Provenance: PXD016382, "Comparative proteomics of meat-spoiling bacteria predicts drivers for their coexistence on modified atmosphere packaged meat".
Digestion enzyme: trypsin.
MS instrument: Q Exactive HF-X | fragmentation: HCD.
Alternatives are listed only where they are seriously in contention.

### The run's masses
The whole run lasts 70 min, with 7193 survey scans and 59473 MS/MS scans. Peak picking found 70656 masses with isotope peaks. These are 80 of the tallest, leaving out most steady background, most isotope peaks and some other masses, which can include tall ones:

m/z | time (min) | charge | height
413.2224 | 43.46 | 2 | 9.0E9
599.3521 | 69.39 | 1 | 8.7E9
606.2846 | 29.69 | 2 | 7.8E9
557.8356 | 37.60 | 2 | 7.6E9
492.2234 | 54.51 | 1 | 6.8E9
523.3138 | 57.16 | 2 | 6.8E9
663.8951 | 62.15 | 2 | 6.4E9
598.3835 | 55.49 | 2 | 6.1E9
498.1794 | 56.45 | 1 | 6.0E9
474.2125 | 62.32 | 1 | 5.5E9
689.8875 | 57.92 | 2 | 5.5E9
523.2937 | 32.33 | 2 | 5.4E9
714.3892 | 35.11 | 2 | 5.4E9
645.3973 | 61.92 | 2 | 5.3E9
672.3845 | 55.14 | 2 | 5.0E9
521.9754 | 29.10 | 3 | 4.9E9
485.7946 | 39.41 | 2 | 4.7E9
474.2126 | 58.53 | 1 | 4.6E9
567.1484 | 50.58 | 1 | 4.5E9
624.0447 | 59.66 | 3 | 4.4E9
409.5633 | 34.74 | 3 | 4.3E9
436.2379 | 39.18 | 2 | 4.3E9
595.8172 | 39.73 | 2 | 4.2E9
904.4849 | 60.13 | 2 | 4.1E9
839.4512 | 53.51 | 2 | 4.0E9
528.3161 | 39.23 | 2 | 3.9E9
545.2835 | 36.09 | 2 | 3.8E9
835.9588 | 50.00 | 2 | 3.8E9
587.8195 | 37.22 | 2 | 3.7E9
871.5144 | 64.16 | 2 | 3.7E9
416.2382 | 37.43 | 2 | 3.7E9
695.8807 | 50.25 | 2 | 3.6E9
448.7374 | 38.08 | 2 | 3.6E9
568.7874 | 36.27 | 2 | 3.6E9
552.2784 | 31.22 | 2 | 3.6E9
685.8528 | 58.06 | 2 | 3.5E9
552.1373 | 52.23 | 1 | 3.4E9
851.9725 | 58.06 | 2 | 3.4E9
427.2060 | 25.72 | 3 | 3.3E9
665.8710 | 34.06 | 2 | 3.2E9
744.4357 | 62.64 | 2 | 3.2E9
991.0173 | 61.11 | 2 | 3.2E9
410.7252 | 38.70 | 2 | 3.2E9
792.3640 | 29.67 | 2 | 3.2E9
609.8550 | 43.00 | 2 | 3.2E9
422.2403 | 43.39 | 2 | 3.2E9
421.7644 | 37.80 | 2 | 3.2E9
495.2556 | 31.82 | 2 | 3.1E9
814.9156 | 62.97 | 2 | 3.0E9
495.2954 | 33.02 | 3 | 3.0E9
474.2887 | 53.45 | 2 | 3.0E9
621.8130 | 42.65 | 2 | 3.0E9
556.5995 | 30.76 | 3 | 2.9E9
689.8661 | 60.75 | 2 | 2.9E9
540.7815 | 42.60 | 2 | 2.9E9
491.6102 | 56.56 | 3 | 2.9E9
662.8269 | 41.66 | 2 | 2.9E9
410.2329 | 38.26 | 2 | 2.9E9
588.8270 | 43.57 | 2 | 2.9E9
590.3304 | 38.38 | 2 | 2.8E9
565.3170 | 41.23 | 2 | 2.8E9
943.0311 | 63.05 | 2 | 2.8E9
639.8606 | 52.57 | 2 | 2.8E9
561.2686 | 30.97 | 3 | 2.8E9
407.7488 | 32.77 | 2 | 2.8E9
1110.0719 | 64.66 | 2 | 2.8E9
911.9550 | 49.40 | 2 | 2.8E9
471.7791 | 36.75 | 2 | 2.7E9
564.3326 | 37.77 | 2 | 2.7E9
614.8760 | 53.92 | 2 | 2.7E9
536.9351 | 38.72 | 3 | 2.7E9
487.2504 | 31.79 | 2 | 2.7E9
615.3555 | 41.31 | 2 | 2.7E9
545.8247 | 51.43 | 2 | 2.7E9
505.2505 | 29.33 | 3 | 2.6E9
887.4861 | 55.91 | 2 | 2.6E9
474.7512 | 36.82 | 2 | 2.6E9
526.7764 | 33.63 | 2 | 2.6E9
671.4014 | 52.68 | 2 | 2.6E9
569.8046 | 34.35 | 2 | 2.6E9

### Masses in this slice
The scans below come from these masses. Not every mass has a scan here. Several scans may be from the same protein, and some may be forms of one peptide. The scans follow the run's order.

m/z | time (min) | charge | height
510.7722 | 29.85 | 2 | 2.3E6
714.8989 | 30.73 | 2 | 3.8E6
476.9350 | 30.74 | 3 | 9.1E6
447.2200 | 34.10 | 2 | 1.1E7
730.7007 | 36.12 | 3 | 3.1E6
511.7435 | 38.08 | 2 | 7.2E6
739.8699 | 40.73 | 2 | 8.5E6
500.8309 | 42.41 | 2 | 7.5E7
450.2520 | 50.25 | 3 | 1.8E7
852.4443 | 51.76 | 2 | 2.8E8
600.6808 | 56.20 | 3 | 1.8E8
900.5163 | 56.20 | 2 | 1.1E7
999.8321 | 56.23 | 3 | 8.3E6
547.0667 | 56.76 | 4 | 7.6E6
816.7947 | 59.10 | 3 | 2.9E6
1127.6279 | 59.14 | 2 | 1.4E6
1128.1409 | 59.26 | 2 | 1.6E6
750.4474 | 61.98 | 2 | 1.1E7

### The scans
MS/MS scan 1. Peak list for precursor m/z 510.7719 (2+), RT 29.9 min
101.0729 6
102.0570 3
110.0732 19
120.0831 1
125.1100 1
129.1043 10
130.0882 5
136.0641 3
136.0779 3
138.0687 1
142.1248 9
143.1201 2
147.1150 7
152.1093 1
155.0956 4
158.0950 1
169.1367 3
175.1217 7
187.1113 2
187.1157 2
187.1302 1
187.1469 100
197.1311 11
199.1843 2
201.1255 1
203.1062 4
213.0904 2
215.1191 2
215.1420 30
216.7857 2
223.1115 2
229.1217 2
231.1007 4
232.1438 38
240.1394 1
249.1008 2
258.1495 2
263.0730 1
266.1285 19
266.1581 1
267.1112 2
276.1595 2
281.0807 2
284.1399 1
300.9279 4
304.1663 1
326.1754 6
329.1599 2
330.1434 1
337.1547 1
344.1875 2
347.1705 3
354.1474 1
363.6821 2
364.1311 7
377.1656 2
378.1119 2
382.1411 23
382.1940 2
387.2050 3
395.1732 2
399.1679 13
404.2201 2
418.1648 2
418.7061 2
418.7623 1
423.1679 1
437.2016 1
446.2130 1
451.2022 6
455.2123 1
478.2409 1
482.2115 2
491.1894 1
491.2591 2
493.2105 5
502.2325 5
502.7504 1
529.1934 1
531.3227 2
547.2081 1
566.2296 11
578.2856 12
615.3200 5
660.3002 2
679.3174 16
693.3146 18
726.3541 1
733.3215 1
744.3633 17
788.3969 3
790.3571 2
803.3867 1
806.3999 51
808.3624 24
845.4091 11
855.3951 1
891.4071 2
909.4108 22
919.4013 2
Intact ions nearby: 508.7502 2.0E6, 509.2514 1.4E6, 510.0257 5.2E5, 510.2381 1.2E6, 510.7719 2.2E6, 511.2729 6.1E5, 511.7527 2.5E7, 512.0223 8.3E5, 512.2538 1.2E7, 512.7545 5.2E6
Ranked matches:
1. TIIDSSGAEK (99%)
From: Cell division protein FtsK (CKN69_12520, A0A7Z8G4E7)
Assignments: [(102.0570, "immonium E"), (129.1043, "y1-H2O"), (130.0882, "y1-NH3"), (147.1150, "y1"), (187.1469, "a2"), (197.1311, "b2-H2O"), (215.1420, "b2"), (258.1495, "y2-H2O"), (276.1595, "y2"), (404.2201, "y4"), (578.2856, "y6"), (693.3146, "y7"), (788.3969, "y8-H2O"), (806.3999, "y8")]
Apparently also in the isolation window: ITEIDM[Oxidation]ER, charge 2, m/z 511.75; its peaks: y1 175.1217, y2 304.1663, b3 344.1875, y3 451.2022, y4 566.2296, y5 679.3174, y6 808.3624, y7 909.4108

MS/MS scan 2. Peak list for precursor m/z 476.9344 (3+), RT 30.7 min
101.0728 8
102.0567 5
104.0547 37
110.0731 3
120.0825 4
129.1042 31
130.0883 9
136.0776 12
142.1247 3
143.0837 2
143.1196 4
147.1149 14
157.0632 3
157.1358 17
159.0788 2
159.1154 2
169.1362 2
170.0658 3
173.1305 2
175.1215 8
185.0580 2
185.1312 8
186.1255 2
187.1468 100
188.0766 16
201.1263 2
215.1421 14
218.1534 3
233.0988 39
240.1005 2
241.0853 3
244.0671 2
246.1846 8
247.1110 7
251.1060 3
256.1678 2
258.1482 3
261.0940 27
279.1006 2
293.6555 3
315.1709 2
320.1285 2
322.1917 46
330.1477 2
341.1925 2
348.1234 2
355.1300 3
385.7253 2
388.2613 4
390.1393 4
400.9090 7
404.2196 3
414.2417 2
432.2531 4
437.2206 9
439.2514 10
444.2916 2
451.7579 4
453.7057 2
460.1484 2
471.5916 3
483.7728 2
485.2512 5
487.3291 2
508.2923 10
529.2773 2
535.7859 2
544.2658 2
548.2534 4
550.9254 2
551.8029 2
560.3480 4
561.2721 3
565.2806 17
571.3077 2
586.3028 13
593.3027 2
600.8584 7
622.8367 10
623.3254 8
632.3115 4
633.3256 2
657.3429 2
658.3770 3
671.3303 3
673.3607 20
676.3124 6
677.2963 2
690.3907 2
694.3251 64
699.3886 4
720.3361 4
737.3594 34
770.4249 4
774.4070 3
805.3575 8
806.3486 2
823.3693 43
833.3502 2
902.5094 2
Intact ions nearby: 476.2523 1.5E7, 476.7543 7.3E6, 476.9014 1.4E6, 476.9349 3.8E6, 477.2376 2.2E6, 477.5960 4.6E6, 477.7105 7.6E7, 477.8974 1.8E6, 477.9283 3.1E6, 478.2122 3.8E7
Ranked matches:
1. ALAAAEKEAAVGEAK (90%)
From: Cell division protein FtsK (CKN69_12520, A0A7Z8G4E7)
Assignments: [(102.0567, "immonium E"), (129.1042, "y1-H2O"), (130.0883, "y1-NH3"), (147.1149, "y1"), (157.1358, "a2"), (185.1312, "b2"), (201.1263, "y2-NH3"), (218.1534, "y2"), (256.1678, "b3"), (404.2196, "y4"), (451.7579, "y9(2+)"), (551.8029, "y11(2+)"), (622.8367, "y13(2+)"), (633.3256, "b14-NH3(2+)"), (774.4070, "y8"), (902.5094, "y9")]
Apparently also in the isolation window: MEEQDFR, charge 2, m/z 477.71; its peaks: y1 175.1215, b2 261.0940, y2 322.1917, b3 390.1393, y3 437.2206, y4 565.2806, y5 694.3251, y6 823.3693

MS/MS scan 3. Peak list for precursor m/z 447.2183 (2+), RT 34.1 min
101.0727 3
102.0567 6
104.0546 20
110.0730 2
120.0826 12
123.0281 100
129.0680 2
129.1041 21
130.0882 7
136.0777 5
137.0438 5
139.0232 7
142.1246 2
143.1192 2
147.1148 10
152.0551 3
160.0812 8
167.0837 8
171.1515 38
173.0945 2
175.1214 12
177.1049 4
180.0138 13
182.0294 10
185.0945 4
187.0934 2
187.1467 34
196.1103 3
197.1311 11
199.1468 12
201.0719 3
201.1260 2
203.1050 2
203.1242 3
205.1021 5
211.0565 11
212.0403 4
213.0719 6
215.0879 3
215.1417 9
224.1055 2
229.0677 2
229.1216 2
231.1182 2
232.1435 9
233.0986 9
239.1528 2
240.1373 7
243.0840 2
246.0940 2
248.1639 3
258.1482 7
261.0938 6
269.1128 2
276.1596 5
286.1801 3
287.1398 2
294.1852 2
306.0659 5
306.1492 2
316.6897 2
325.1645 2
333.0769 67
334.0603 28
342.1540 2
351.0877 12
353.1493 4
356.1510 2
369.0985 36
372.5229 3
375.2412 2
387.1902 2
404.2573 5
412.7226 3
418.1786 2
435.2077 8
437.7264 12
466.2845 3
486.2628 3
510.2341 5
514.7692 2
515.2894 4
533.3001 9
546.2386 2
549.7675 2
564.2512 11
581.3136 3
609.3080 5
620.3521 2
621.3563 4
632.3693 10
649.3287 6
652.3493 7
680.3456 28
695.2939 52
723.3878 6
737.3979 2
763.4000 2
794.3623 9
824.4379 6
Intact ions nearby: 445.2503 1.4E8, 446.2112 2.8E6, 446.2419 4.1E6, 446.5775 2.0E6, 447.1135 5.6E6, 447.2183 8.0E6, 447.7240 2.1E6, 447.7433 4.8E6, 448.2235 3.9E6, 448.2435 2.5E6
Ranked matches:
1. VVMEMER (90%)
From: Cell division protein FtsK (CKN69_12520, A0A7Z8G4E7)
Assignments: [(102.0567, "immonium E"), (104.0546, "immonium M"), (171.1515, "a2"), (175.1214, "y1"), (199.1468, "b2"), (287.1398, "y2-NH3"), (418.1786, "y3-NH3"), (435.2077, "y3"), (546.2386, "y4-H2O"), (564.2512, "y4"), (695.2939, "y5"), (794.3623, "y6")]

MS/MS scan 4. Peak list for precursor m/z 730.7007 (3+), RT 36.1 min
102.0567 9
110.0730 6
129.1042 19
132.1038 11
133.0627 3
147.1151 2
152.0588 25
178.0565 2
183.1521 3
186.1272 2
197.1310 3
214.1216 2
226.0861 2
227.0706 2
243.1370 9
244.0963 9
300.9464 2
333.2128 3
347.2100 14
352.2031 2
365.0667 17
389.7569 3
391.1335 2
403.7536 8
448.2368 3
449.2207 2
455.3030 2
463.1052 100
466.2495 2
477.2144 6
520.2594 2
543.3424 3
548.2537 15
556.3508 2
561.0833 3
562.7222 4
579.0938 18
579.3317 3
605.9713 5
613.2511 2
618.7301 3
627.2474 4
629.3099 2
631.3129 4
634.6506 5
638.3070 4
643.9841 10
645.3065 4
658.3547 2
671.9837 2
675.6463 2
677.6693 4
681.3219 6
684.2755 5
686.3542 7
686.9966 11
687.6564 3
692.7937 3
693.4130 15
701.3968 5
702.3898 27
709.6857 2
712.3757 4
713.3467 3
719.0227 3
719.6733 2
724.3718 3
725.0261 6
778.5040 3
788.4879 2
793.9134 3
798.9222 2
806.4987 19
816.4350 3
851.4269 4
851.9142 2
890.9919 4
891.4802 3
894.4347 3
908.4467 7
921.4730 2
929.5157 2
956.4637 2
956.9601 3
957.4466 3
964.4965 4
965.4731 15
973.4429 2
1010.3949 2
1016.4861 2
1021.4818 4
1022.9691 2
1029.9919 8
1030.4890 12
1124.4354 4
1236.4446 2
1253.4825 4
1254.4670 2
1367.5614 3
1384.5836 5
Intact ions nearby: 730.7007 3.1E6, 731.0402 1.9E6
Ranked matches:
1. KVNITHLPSQSDHEDNNEI (90%)
From: Cell division protein FtsK (CKN69_12520, A0A7Z8G4E7)
Assignments: [(102.0567, "immonium E"), (110.0730, "immonium H"), (132.1038, "y1"), (243.1370, "y2-H2O"), (347.2100, "b6(2+)"), (352.2031, "ITH internal"), (403.7536, "b7(2+)"), (455.3030, "b4"), (466.2495, "NITH internal"), (556.3508, "b5"), (684.2755, "y12-NH3(2+)"), (692.7937, "y12(2+)"), (693.4130, "b6"), (725.0261, "precursor-NH3(3+)"), (778.5040, "a7"), (788.4879, "b7-H2O"), (793.9134, "b14(2+)"), (806.4987, "b7"), (851.4269, "b15(2+)"), (908.4467, "b16(2+)"), (956.4637, "b17-H2O(2+)"), (956.9601, "b17-NH3(2+)"), (965.4731, "b17(2+)"), (973.4429, "y17-NH3(2+)"), (1021.4818, "b18-NH3(2+)"), (1022.9691, "y18-NH3(2+)"), (1029.9919, "b18(2+)"), (1030.4890, "b18(2+) 13C"), (1367.5614, "y12-NH3"), (1384.5836, "y12")]

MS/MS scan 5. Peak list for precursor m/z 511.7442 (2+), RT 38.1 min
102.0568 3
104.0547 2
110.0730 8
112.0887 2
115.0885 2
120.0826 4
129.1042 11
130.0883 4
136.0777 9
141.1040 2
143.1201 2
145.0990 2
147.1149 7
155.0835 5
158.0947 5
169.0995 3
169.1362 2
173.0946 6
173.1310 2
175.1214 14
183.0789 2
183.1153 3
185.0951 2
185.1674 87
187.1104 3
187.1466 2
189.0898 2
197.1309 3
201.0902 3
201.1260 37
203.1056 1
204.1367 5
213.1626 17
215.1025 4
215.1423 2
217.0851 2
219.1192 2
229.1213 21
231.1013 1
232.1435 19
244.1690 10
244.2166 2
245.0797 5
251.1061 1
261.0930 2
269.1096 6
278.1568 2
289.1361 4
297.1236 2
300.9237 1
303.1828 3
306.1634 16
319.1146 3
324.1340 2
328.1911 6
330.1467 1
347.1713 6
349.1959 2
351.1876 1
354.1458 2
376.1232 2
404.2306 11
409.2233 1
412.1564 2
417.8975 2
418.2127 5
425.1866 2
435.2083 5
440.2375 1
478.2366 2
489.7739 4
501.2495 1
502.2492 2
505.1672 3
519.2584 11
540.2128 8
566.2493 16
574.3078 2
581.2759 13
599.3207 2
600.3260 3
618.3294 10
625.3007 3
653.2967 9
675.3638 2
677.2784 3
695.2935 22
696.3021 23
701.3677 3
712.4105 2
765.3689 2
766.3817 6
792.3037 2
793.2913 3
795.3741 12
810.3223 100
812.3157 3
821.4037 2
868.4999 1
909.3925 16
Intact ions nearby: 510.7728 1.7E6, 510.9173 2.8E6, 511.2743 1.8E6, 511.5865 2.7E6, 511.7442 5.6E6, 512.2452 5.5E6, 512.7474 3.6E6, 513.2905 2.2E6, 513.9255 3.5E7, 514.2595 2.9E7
Ranked matches:
1. LVDEMEMR (99%)
From: Cell division protein FtsK (CKN69_12520, A0A7Z8G4E7)
Assignments: [(102.0568, "immonium E"), (104.0547, "immonium M"), (112.0887, "immonium R-NH3"), (158.0947, "y1-NH3"), (175.1214, "y1"), (185.1674, "a2"), (213.1626, "b2"), (245.0797, "DE internal"), (261.0930, "EM internal"), (289.1361, "y2-NH3"), (306.1634, "y2"), (328.1911, "b3"), (376.1232, "DEM internal"), (435.2083, "y3"), (505.1672, "DEME internal"), (566.2493, "y4"), (677.2784, "y5-H2O"), (695.2935, "y5"), (793.2913, "y6-NH3"), (810.3223, "y6"), (909.3925, "y7")]
Apparently also in the isolation window: SEHADILM[Oxidation]VDTAGR, charge 3, m/z 510.92; its peaks: b2 217.0851, y2 232.1435, y3 303.1828, b3 354.1458, y4 404.2306, b4 425.1866, y5 519.2584, b5 540.2128, y6 618.3294, b6 653.2967, y7 765.3689, b7 766.3817

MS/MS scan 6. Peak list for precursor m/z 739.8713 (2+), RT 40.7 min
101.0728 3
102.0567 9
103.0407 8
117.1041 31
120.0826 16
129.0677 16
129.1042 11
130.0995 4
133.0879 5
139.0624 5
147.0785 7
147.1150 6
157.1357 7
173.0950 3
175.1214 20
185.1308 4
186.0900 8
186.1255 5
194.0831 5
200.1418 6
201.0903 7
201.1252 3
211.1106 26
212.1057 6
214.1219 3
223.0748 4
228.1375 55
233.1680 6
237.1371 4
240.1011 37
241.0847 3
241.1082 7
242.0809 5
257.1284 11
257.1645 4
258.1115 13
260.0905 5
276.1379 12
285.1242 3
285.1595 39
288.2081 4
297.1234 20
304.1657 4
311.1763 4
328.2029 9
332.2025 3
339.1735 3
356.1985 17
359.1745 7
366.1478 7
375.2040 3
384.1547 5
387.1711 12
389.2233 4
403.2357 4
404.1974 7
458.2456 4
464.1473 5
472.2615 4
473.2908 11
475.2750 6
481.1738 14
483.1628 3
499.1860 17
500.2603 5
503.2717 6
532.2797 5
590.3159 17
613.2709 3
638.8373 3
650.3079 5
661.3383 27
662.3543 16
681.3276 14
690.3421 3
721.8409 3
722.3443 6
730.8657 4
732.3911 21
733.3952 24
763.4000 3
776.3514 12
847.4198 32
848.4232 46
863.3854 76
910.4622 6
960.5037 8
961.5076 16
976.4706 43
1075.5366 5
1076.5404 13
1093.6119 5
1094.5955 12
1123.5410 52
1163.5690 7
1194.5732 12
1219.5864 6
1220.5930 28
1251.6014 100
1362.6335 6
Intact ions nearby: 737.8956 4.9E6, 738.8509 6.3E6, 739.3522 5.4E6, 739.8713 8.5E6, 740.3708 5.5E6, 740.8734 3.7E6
Ranked matches:
1. VQGAFISDEEVER (99%)
From: Cell division protein FtsK (CKN69_12520, A0A7Z8G4E7)
Assignments: [(101.0728, "immonium Q"), (102.0567, "immonium E"), (120.0826, "immonium F"), (129.0677, "GA internal"), (175.1214, "y1"), (186.0900, "QG internal"), (200.1418, "a2"), (201.1252, "IS internal"), (211.1106, "b2-NH3"), (228.1375, "b2"), (257.1284, "QGA internal"), (257.1645, "a3"), (276.1379, "GAF internal"), (285.1595, "b3"), (304.1657, "y2"), (328.2029, "a4"), (332.2025, "AFI internal"), (339.1735, "b4-NH3"), (356.1985, "b4"), (389.2233, "GAFI internal"), (403.2357, "y3"), (404.1974, "QGAF internal"), (475.2750, "a5"), (503.2717, "b5"), (532.2797, "y4"), (681.3276, "y12-H2O(2+)"), (730.8657, "precursor-H2O(2+)"), (776.3514, "y6"), (863.3854, "y7"), (976.4706, "y8"), (1123.5410, "y9"), (1194.5732, "y10"), (1251.6014, "y11"), (1362.6335, "y12-NH3")]

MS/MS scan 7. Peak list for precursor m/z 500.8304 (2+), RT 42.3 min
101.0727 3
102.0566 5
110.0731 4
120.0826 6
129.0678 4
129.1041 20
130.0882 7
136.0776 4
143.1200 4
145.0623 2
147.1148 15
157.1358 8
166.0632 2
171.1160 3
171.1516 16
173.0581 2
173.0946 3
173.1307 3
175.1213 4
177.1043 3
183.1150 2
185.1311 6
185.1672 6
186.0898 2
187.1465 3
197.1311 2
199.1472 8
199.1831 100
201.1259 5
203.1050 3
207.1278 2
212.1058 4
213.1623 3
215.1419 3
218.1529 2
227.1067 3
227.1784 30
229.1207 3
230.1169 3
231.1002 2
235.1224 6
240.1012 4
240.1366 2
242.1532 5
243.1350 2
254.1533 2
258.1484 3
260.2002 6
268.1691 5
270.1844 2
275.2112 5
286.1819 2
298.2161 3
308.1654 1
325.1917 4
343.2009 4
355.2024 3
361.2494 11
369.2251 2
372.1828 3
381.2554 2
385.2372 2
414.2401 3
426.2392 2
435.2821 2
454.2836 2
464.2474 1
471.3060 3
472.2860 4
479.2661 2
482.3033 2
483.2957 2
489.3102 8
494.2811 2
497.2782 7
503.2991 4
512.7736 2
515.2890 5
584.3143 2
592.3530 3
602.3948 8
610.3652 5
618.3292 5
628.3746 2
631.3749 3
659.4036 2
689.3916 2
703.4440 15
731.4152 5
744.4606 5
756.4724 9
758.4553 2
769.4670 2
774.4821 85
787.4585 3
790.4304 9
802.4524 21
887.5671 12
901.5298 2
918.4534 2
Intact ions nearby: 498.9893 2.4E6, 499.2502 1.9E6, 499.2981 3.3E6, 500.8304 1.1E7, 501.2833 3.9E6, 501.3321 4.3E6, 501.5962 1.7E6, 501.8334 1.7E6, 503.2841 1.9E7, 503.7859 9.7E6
Ranked matches:
1. IIATIQTLK (99%)
From: MBL fold metallo-hydrolase (CKN69_05830, A0A7Z8D0Q9)
Assignments: [(101.0727, "immonium Q"), (129.1041, "y1-H2O"), (130.0882, "y1-NH3"), (147.1148, "y1"), (157.1358, "IA-CO internal"), (173.0946, "AT internal"), (185.1311, "IA internal"), (187.1465, "TI-CO internal"), (197.1311, "TI-H2O internal"), (199.1831, "a2"), (212.1058, "QT-H2O internal"), (215.1419, "TI internal"), (227.1784, "b2"), (230.1169, "QT internal"), (242.1532, "IQ internal"), (260.2002, "y2"), (268.1691, "IAT-H2O internal"), (286.1819, "IAT internal"), (298.2161, "b3"), (325.1917, "TIQ-H2O internal"), (343.2009, "TIQ internal"), (361.2494, "y3"), (381.2554, "b4-H2O"), (414.2401, "ATIQ internal"), (435.2821, "y8-H2O(2+)"), (472.2860, "y4-NH3"), (489.3102, "y4"), (602.3948, "y5"), (703.4440, "y6"), (756.4724, "y7-H2O"), (774.4821, "y7"), (887.5671, "y8")]
Apparently also in the isolation window: VVALDNLTR, charge 2, m/z 500.80; its peaks: y1 175.1213, b2 199.1472, b3 270.1844, y4 503.2991, y5 618.3292, y6 731.4152, y7 802.4524

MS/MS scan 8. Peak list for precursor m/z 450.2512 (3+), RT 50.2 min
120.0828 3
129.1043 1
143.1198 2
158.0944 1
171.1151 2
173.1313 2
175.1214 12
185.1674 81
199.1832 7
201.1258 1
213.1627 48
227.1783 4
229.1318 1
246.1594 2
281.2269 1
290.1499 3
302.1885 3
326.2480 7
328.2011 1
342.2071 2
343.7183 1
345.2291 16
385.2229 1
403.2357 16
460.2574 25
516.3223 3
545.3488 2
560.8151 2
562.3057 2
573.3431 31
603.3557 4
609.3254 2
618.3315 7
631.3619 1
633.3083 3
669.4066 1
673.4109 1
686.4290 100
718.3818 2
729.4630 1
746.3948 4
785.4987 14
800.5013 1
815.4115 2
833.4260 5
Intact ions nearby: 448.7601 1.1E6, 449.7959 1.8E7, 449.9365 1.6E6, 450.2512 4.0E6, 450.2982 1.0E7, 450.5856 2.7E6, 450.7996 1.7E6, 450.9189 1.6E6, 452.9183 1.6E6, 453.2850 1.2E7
Ranked matches:
1. IDRVFDSLLDR (99%)
From: Acetolactate synthase AlsS (CKN69_12080, A0A5F0MCT4)
Assignments: [(120.0828, "immonium F"), (158.0944, "y1-NH3"), (175.1214, "y1"), (201.1258, "a2"), (290.1499, "y2"), (385.2229, "b3"), (403.2357, "y3"), (516.3223, "y4"), (560.8151, "y9(2+)"), (603.3557, "y5"), (609.3254, "y10-H2O(2+)"), (618.3315, "y10(2+)"), (631.3619, "b5"), (718.3818, "y6"), (746.3948, "b6"), (815.4115, "b7-H2O"), (833.4260, "b7")]

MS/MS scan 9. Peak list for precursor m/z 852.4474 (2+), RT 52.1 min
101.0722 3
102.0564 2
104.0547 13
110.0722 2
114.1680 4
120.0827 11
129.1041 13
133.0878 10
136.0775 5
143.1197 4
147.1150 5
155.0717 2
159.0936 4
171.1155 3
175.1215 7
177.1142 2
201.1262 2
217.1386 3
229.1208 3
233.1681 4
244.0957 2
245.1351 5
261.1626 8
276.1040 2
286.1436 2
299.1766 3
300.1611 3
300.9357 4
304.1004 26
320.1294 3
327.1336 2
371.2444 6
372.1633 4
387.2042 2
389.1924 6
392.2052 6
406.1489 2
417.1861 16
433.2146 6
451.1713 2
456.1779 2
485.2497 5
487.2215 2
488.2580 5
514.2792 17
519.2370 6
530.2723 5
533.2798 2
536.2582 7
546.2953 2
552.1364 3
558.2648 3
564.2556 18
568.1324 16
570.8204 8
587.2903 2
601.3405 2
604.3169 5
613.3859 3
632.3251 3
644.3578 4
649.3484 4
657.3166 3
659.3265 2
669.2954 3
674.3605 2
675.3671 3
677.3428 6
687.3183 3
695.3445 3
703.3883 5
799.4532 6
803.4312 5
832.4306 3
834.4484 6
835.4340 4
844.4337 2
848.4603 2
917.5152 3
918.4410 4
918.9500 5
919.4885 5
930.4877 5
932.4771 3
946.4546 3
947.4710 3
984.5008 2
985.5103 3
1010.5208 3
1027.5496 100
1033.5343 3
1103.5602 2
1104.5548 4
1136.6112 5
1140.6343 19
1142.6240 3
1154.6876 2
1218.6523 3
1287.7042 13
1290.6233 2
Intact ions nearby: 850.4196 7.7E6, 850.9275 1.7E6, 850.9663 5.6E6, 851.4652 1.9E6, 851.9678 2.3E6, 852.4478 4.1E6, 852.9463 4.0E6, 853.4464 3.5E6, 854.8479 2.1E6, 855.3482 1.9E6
Ranked matches:
1. GDMLFLPMGENKPVR (99%)
From: Cell division protein FtsK (CKN69_12520, A0A7Z8G4E7)
Assignments: [(102.0564, "immonium E"), (104.0547, "immonium M"), (120.0827, "immonium F"), (175.1215, "y1"), (217.1386, "ML-CO internal"), (233.1681, "LF-CO internal"), (244.0957, "EN internal"), (245.1351, "ML internal"), (261.1626, "LF internal"), (276.1040, "a3"), (304.1004, "b3"), (371.2444, "y3"), (389.1924, "a4"), (392.2052, "MLF internal"), (417.1861, "b4"), (514.2792, "y9(2+)"), (536.2582, "a5"), (564.2556, "b5"), (570.8204, "y10(2+)"), (613.3859, "y5"), (644.3578, "y11(2+)"), (649.3484, "a6"), (659.3265, "b6-H2O"), (677.3428, "b6"), (799.4532, "y7"), (930.4877, "y8"), (1010.5208, "y9-NH3"), (1027.5496, "y9"), (1140.6343, "y10"), (1287.7042, "y11")]

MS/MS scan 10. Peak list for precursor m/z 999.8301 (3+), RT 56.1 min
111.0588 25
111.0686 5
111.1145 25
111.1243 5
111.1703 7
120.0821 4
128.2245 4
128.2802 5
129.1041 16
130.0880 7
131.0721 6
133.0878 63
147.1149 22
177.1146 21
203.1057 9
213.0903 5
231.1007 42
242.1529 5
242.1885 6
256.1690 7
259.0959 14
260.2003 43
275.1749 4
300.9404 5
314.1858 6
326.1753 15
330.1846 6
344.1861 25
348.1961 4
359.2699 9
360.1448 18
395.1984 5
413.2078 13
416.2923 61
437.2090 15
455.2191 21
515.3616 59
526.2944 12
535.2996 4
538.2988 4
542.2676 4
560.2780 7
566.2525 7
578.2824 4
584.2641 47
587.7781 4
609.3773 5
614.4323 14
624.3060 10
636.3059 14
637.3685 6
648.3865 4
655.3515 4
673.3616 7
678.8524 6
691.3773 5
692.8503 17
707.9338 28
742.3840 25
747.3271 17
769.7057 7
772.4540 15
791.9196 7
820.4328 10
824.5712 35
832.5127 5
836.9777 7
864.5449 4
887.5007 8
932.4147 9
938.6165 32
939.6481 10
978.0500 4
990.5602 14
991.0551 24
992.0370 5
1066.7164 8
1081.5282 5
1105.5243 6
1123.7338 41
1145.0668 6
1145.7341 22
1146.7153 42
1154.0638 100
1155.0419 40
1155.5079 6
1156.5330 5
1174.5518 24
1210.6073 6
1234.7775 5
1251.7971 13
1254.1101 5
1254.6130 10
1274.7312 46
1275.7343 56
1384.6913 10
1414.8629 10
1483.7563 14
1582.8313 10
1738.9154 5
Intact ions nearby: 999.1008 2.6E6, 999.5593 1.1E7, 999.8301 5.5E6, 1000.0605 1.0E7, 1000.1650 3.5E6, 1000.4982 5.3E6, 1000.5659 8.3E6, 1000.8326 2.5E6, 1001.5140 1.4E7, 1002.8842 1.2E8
Ranked matches:
1. TELFSLPPETIVYSGHGDDTTIGYEQK (90%)
From: MBL fold metallo-hydrolase (CKN69_05830, A0A7Z8D0Q9)
Assignments: [(120.0821, "immonium F"), (129.1041, "y1-H2O"), (130.0880, "y1-NH3"), (147.1149, "y1"), (203.1057, "a2"), (213.0903, "b2-H2O"), (231.1007, "b2"), (275.1749, "y2"), (326.1753, "b3-H2O"), (344.1861, "b3"), (560.2780, "b5-H2O"), (578.2824, "b5"), (624.3060, "y5"), (673.3616, "b6-H2O"), (691.3773, "b6"), (820.4328, "y7-H2O"), (1105.5243, "y20(2+)"), (1145.0668, "y21-H2O(2+)"), (1154.0638, "y21(2+)"), (1210.6073, "y22(2+)"), (1254.1101, "y23(2+)"), (1254.6130, "y23(2+) 13C")]

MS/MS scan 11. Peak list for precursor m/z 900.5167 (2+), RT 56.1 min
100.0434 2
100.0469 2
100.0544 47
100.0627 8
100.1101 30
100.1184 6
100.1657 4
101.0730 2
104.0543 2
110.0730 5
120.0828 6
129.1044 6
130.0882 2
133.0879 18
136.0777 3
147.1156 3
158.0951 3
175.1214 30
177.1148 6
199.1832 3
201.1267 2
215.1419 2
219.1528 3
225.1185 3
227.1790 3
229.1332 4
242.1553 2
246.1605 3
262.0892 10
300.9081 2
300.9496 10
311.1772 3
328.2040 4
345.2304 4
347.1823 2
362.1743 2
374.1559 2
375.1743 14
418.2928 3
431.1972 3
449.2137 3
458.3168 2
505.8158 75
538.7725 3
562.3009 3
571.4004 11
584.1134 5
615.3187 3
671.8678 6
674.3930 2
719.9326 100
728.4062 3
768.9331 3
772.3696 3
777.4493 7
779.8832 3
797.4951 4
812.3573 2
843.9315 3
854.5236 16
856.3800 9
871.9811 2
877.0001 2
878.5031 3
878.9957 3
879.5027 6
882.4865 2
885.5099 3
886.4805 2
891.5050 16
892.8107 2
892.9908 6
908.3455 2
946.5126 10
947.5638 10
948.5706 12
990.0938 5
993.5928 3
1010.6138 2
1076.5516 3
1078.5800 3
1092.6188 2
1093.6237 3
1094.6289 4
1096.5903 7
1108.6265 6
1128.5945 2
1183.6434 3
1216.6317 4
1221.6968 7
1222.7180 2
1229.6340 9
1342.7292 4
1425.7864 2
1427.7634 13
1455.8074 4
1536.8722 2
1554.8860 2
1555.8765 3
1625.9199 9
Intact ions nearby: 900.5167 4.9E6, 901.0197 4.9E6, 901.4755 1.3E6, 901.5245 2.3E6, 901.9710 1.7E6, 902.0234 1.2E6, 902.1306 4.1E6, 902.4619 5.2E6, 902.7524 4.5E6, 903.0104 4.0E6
Ranked matches:
1. VFDSLLDRGPELIVAR (99%)
From: Acetolactate synthase AlsS (CKN69_12080, A0A5F0MCT4)
Assignments: [(120.0828, "immonium F"), (158.0951, "y1-NH3"), (175.1214, "y1"), (199.1832, "LL-CO internal"), (201.1267, "SL internal"), (219.1528, "a2"), (227.1790, "LL internal"), (229.1332, "b2-H2O"), (246.1605, "y2"), (328.2040, "y3-NH3"), (345.2304, "y3"), (362.1743, "b3"), (431.1972, "b4-H2O"), (449.2137, "b4"), (458.3168, "y4"), (505.8158, "y9(2+)"), (562.3009, "b5"), (571.4004, "y5"), (615.3187, "b11(2+)"), (671.8678, "b12(2+)"), (719.9326, "y13(2+)"), (728.4062, "b13(2+)"), (768.9331, "b14-H2O(2+)"), (777.4493, "y14(2+)"), (797.4951, "y7"), (854.5236, "y8"), (891.5050, "precursor-H2O(2+)"), (946.5126, "b8"), (993.5928, "y9-NH3"), (1010.6138, "y9"), (1108.6265, "y10-NH3"), (1221.6968, "y11-NH3"), (1229.6340, "b11"), (1342.7292, "b12"), (1455.8074, "b13"), (1536.8722, "b14-H2O"), (1554.8860, "b14"), (1555.8765, "b14 13C"), (1625.9199, "b15")]

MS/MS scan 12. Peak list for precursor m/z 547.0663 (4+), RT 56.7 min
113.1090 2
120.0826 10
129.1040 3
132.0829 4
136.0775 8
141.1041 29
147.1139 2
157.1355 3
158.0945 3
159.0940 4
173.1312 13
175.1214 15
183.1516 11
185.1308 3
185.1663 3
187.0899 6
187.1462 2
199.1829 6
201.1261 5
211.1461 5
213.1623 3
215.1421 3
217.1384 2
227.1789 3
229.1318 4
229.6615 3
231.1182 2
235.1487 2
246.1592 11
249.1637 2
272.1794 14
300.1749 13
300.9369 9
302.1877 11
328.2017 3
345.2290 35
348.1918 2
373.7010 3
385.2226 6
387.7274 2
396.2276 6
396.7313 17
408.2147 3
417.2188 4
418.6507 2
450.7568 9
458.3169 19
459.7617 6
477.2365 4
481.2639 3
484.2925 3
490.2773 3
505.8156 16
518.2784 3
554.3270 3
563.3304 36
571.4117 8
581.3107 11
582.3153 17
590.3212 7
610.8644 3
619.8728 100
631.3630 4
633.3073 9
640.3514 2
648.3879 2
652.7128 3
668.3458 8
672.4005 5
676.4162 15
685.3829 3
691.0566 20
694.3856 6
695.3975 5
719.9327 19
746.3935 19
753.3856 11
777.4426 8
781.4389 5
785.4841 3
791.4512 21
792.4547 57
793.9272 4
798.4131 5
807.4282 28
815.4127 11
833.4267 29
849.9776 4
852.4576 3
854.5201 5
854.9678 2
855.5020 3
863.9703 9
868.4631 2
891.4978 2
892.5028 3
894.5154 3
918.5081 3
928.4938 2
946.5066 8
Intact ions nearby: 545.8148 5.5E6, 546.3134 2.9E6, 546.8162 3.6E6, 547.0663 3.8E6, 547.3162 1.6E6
Ranked matches:
1. IDRVFDSLLDRGPELIVAR as its M+1 isotope (99%)
From: Acetolactate synthase AlsS (CKN69_12080, A0A5F0MCT4)
Assignments: [(120.0826, "immonium F"), (158.0945, "y1-NH3"), (175.1214, "y1"), (185.1663, "IV-CO internal"), (199.1829, "LL-CO internal"), (201.1261, "a2"), (213.1623, "IV internal"), (227.1789, "LL internal"), (229.1318, "y2-NH3"), (229.6615, "y4(2+)"), (246.1592, "y2"), (328.2017, "y3-NH3"), (345.2290, "y3"), (373.7010, "b6(2+)"), (385.2226, "b3"), (408.2147, "b7-H2O(2+)"), (417.2188, "b7(2+)"), (458.3169, "y4"), (484.2925, "b4"), (505.8156, "y9(2+)"), (518.2784, "DRVF internal"), (554.3270, "y10-H2O(2+)"), (563.3304, "y10(2+)"), (610.8644, "y11-H2O(2+)"), (619.8728, "y11(2+)"), (631.3630, "b5"), (652.7128, "y17(3+)"), (676.4162, "y12(2+)"), (691.0566, "y18(3+)"), (694.3856, "b12(2+)"), (719.9327, "y13(2+)"), (746.3935, "b6"), (777.4426, "y14(2+)"), (807.4282, "b14(2+)"), (815.4127, "b7-H2O"), (833.4267, "b7"), (854.5201, "y8"), (854.9678, "b15-H2O(2+)"), (863.9703, "b15(2+)"), (928.4938, "b8-H2O"), (946.5066, "b8")]

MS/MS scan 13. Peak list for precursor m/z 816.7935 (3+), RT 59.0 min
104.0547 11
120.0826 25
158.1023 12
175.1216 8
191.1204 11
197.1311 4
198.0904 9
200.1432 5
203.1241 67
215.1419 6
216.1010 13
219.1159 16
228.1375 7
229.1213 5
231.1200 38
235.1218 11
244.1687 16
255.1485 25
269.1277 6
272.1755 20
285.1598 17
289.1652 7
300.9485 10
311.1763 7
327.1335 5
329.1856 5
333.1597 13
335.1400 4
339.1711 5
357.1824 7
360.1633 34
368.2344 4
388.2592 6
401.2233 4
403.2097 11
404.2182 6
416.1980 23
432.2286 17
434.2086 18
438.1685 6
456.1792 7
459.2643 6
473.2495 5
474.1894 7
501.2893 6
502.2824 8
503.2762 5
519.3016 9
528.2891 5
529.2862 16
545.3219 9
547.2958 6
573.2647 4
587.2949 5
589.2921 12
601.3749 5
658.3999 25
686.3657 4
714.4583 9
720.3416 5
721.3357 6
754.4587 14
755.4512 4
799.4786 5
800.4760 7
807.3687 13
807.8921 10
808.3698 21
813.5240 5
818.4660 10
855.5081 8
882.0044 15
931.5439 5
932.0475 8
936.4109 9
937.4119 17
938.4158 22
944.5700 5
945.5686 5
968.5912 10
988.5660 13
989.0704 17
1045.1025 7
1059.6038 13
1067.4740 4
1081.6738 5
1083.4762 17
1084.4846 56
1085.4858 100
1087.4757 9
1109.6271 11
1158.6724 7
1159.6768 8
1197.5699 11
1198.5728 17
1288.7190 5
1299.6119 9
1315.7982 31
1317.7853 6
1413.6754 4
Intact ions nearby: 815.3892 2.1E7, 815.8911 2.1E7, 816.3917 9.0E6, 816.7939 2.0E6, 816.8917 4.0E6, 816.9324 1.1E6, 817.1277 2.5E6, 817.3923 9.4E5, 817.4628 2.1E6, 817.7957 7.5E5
Ranked matches:
1. MVELNVYNGIPHLLTPVVTNPK (99%)
From: Cell division protein FtsK (CKN69_12520, A0A7Z8G4E7)
Assignments: [(104.0547, "immonium M"), (203.1241, "a2"), (231.1200, "b2"), (244.1687, "y2"), (285.1598, "NGI internal"), (335.1400, "YNG internal"), (339.1711, "ELN-H2O internal"), (357.1824, "ELN internal"), (360.1633, "b3"), (459.2643, "y4"), (473.2495, "b4"), (587.2949, "b5"), (658.3999, "y12(2+)"), (686.3657, "b6"), (754.4587, "y7"), (800.4760, "y15(2+)"), (855.5081, "y8"), (882.0044, "y16(2+)"), (931.5439, "y17(2+)"), (932.0475, "y17(2+) 13C"), (968.5912, "y9"), (988.5660, "y18(2+)"), (989.0704, "y18(2+) 13C"), (1045.1025, "y19(2+)"), (1081.6738, "y10"), (1109.6271, "y20(2+)"), (1315.7982, "y12")]
Apparently also in the isolation window: FANTIFESMWNNR, charge 2, m/z 815.39; its peaks: y1 175.1216, b2 219.1159, y2 289.1652, b3 333.1597, y3 403.2097, b4 434.2086, b5 547.2958, y4 589.2921, y6 807.3687, y7 936.4109, y8 1083.4762

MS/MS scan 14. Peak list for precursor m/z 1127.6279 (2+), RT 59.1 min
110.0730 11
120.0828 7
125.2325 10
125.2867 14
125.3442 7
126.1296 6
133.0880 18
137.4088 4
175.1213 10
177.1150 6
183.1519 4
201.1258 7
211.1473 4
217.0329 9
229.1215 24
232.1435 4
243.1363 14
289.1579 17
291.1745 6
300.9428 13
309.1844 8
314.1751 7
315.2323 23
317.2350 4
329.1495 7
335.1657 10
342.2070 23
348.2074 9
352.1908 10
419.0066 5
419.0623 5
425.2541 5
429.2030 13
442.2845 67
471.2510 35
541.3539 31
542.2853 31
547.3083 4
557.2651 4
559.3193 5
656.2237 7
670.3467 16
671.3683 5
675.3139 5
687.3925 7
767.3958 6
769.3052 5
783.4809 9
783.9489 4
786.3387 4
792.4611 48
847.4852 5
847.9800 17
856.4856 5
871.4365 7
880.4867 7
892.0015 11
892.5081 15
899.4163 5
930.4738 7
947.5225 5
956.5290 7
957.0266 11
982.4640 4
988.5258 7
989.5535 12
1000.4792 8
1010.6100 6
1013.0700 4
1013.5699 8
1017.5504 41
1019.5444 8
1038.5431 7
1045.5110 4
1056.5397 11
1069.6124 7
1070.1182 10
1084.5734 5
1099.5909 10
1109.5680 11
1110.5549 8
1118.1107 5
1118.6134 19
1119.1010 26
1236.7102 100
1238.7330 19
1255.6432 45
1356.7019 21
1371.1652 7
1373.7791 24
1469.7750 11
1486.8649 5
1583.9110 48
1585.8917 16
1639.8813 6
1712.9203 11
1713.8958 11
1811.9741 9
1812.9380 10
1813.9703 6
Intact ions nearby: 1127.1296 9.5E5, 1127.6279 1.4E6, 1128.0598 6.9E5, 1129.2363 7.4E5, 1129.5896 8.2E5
Ranked matches:
1. DIIEAQPLHPENLLEVPLGR as its M+1 isotope (99%)
From: Cell division protein FtsK (CKN69_12520, A0A7Z8G4E7)
Assignments: [(110.0730, "immonium H"), (175.1213, "y1"), (183.1519, "PL-CO internal"), (201.1258, "a2"), (211.1473, "PL internal"), (229.1215, "b2"), (232.1435, "y2"), (243.1363, "IE internal"), (314.1751, "IEA internal"), (329.1495, "EAQ internal"), (342.2070, "b3"), (348.2074, "PLH internal"), (425.2541, "y4-NH3"), (442.2845, "y4"), (471.2510, "b4"), (541.3539, "y5"), (542.2853, "b5"), (670.3467, "b6"), (687.3925, "y12(2+)"), (767.3958, "b7"), (783.4809, "y7"), (783.9489, "y14-NH3(2+)"), (792.4611, "y14(2+)"), (847.4852, "y15-H2O(2+)"), (847.9800, "y15-NH3(2+)"), (856.4856, "y15(2+)"), (880.4867, "b8"), (892.0015, "y16(2+)"), (892.5081, "y16(2+) 13C"), (947.5225, "y17-H2O(2+)"), (956.5290, "y17(2+)"), (957.0266, "y17(2+) 13C"), (989.5535, "a9"), (1010.6100, "y9"), (1013.0700, "y18(2+)"), (1013.5699, "y18(2+) 13C"), (1017.5504, "b9"), (1069.6124, "y19(2+)"), (1070.1182, "y19(2+) 13C"), (1118.1107, "precursor-H2O(2+)"), (1118.6134, "precursor-NH3(2+)"), (1236.7102, "y11"), (1373.7791, "y12"), (1486.8649, "y13"), (1583.9110, "y14"), (1712.9203, "b15"), (1811.9741, "b16")]

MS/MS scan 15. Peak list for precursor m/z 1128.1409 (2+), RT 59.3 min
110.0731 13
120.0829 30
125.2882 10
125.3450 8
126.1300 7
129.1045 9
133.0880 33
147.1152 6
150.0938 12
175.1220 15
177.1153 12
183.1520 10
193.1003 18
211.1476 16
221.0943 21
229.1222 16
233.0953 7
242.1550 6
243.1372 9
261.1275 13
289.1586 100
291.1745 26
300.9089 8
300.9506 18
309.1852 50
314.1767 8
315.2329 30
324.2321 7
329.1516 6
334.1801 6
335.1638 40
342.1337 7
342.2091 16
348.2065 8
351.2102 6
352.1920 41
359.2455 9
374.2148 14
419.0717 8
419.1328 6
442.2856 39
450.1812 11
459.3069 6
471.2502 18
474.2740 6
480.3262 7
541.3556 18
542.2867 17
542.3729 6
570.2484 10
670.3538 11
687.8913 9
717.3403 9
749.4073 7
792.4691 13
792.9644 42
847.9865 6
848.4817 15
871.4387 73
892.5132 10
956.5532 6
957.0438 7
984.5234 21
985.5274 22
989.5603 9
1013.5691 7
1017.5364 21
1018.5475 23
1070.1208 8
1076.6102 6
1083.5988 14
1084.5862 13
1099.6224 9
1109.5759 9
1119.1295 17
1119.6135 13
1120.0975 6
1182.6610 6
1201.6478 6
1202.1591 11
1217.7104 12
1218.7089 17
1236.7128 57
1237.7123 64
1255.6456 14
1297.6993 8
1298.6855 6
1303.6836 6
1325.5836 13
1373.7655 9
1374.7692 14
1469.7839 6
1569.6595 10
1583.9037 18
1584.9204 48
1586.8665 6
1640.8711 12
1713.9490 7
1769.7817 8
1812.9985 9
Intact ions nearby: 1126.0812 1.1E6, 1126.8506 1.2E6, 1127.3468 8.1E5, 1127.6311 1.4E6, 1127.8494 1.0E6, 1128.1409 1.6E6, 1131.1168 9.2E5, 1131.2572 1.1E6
Ranked matches:
1. DIIEAQPLHPEN[Deamidated]LLEVPLGR as its M+1 isotope (80%)
2. DIIEAQPLHPENLLEVPLGR as its M+2 isotope (10%)
A deamidated peptide is hard to tell from a heavier isotope of the unmodified one.
From: Cell division protein FtsK (CKN69_12520, A0A7Z8G4E7)
Assignments under the best match: [(110.0731, "immonium H"), (175.1220, "y1"), (229.1222, "b2"), (342.2091, "b3"), (442.2856, "y4"), (471.2502, "b4"), (541.3556, "y5"), (542.2867, "b5"), (670.3538, "b6"), (687.8913, "y12(2+)"), (792.9644, "y14(2+)"), (847.9865, "y15-H2O(2+)"), (848.4817, "y15-NH3(2+)"), (892.5132, "y16(2+)"), (1013.5691, "y18(2+)"), (1070.1208, "y19(2+)"), (1237.7123, "y11"), (1374.7692, "y12"), (1584.9204, "y14")]

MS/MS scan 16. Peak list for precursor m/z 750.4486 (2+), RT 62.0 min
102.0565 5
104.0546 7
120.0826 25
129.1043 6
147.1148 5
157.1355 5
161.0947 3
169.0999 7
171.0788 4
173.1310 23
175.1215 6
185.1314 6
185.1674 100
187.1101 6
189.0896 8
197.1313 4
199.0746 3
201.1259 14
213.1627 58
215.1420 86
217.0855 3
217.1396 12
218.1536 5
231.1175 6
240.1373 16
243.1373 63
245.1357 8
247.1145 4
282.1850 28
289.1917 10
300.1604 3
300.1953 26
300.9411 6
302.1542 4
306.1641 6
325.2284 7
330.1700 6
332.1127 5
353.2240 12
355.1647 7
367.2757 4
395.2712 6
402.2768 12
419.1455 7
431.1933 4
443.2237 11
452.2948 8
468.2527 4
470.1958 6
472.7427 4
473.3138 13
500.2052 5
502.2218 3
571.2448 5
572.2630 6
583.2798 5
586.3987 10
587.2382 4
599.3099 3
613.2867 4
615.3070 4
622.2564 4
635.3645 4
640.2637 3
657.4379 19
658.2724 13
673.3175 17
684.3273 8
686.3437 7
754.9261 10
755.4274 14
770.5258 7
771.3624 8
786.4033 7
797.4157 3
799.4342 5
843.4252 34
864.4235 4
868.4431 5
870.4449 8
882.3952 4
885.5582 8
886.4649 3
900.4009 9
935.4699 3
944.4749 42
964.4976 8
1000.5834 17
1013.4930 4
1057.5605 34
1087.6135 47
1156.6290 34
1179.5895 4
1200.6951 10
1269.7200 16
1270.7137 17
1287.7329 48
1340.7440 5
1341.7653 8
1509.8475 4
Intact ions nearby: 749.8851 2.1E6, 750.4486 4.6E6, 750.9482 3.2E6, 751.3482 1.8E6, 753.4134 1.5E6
Ranked matches:
1. IVSLSDDIALALAAK (99%)
From: Cell division protein FtsK (CKN69_12520, A0A7Z8G4E7)
Assignments: [(129.1043, "y1-H2O"), (147.1148, "y1"), (185.1674, "a2"), (201.1259, "y2-NH3"), (213.1627, "b2"), (218.1536, "y2"), (282.1850, "b3-H2O"), (289.1917, "y3"), (300.1604, "DIA internal"), (300.1953, "b3"), (395.2712, "b4-H2O"), (402.2768, "y4"), (473.3138, "y5"), (586.3987, "y6"), (635.3645, "y13-H2O(2+)"), (657.4379, "y7"), (770.5258, "y8"), (885.5582, "y9"), (1000.5834, "y10"), (1087.6135, "y11"), (1200.6951, "y12"), (1269.7200, "y13-H2O"), (1270.7137, "y13-NH3"), (1287.7329, "y13")]

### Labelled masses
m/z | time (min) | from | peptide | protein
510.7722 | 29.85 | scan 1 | TIIDSSGAEK | Cell division protein FtsK (A0A7Z8G4E7)
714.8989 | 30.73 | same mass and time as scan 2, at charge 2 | ALAAAEKEAAVGEAK | Cell division protein FtsK (A0A7Z8G4E7)
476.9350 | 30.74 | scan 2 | ALAAAEKEAAVGEAK | Cell division protein FtsK (A0A7Z8G4E7)
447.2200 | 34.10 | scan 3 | VVMEMER | Cell division protein FtsK (A0A7Z8G4E7)
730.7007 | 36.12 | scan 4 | KVNITHLPSQSDHEDNNEI | Cell division protein FtsK (A0A7Z8G4E7)
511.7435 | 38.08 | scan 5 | LVDEMEMR | Cell division protein FtsK (A0A7Z8G4E7)
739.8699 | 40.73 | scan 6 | VQGAFISDEEVER | Cell division protein FtsK (A0A7Z8G4E7)
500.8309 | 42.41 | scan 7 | IIATIQTLK | MBL fold metallo-hydrolase (A0A7Z8D0Q9)
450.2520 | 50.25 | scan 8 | IDRVFDSLLDR | Acetolactate synthase AlsS (A0A5F0MCT4)
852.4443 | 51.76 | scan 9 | GDMLFLPMGENKPVR | Cell division protein FtsK (A0A7Z8G4E7)
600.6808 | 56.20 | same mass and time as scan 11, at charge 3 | VFDSLLDRGPELIVAR | Acetolactate synthase AlsS (A0A5F0MCT4)
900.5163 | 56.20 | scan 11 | VFDSLLDRGPELIVAR | Acetolactate synthase AlsS (A0A5F0MCT4)
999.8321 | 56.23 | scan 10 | TELFSLPPETIVYSGHGDDTTIGYEQK | MBL fold metallo-hydrolase (A0A7Z8D0Q9)
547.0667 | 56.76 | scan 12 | IDRVFDSLLDRGPELIVAR as its M+1 isotope | Acetolactate synthase AlsS (A0A5F0MCT4)
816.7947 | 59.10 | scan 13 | MVELNVYNGIPHLLTPVVTNPK | Cell division protein FtsK (A0A7Z8G4E7)
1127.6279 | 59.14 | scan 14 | DIIEAQPLHPENLLEVPLGR as its M+1 isotope | Cell division protein FtsK (A0A7Z8G4E7)
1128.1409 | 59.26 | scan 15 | DIIEAQPLHPEN[Deamidated]LLEVPLGR as its M+1 isotope (uncertain) | Cell division protein FtsK (A0A7Z8G4E7)
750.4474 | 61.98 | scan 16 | IVSLSDDIALALAAK | Cell division protein FtsK (A0A7Z8G4E7)

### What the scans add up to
- Scans 1, 2, 3, 4, 5, 6, 9, 13, 14, 15 and 16: 10 peptides of Cell division protein FtsK (CKN69_12520, A0A7Z8G4E7). These scans cover residues 242-256, 371-385, 415-434, 490-511, 520-526, 635-644, 649-676, 743-750 and 763-781 of its 781 residues.
- Scans 7 and 10: 2 peptides of MBL fold metallo-hydrolase (CKN69_05830, A0A7Z8D0Q9). These scans cover residues 37-45 and 174-200 of its 206 residues.
- Scans 8, 11 and 12: 3 peptides of Acetolactate synthase AlsS (CKN69_12080, A0A5F0MCT4). These scans cover residues 32-50 of its 554 residues.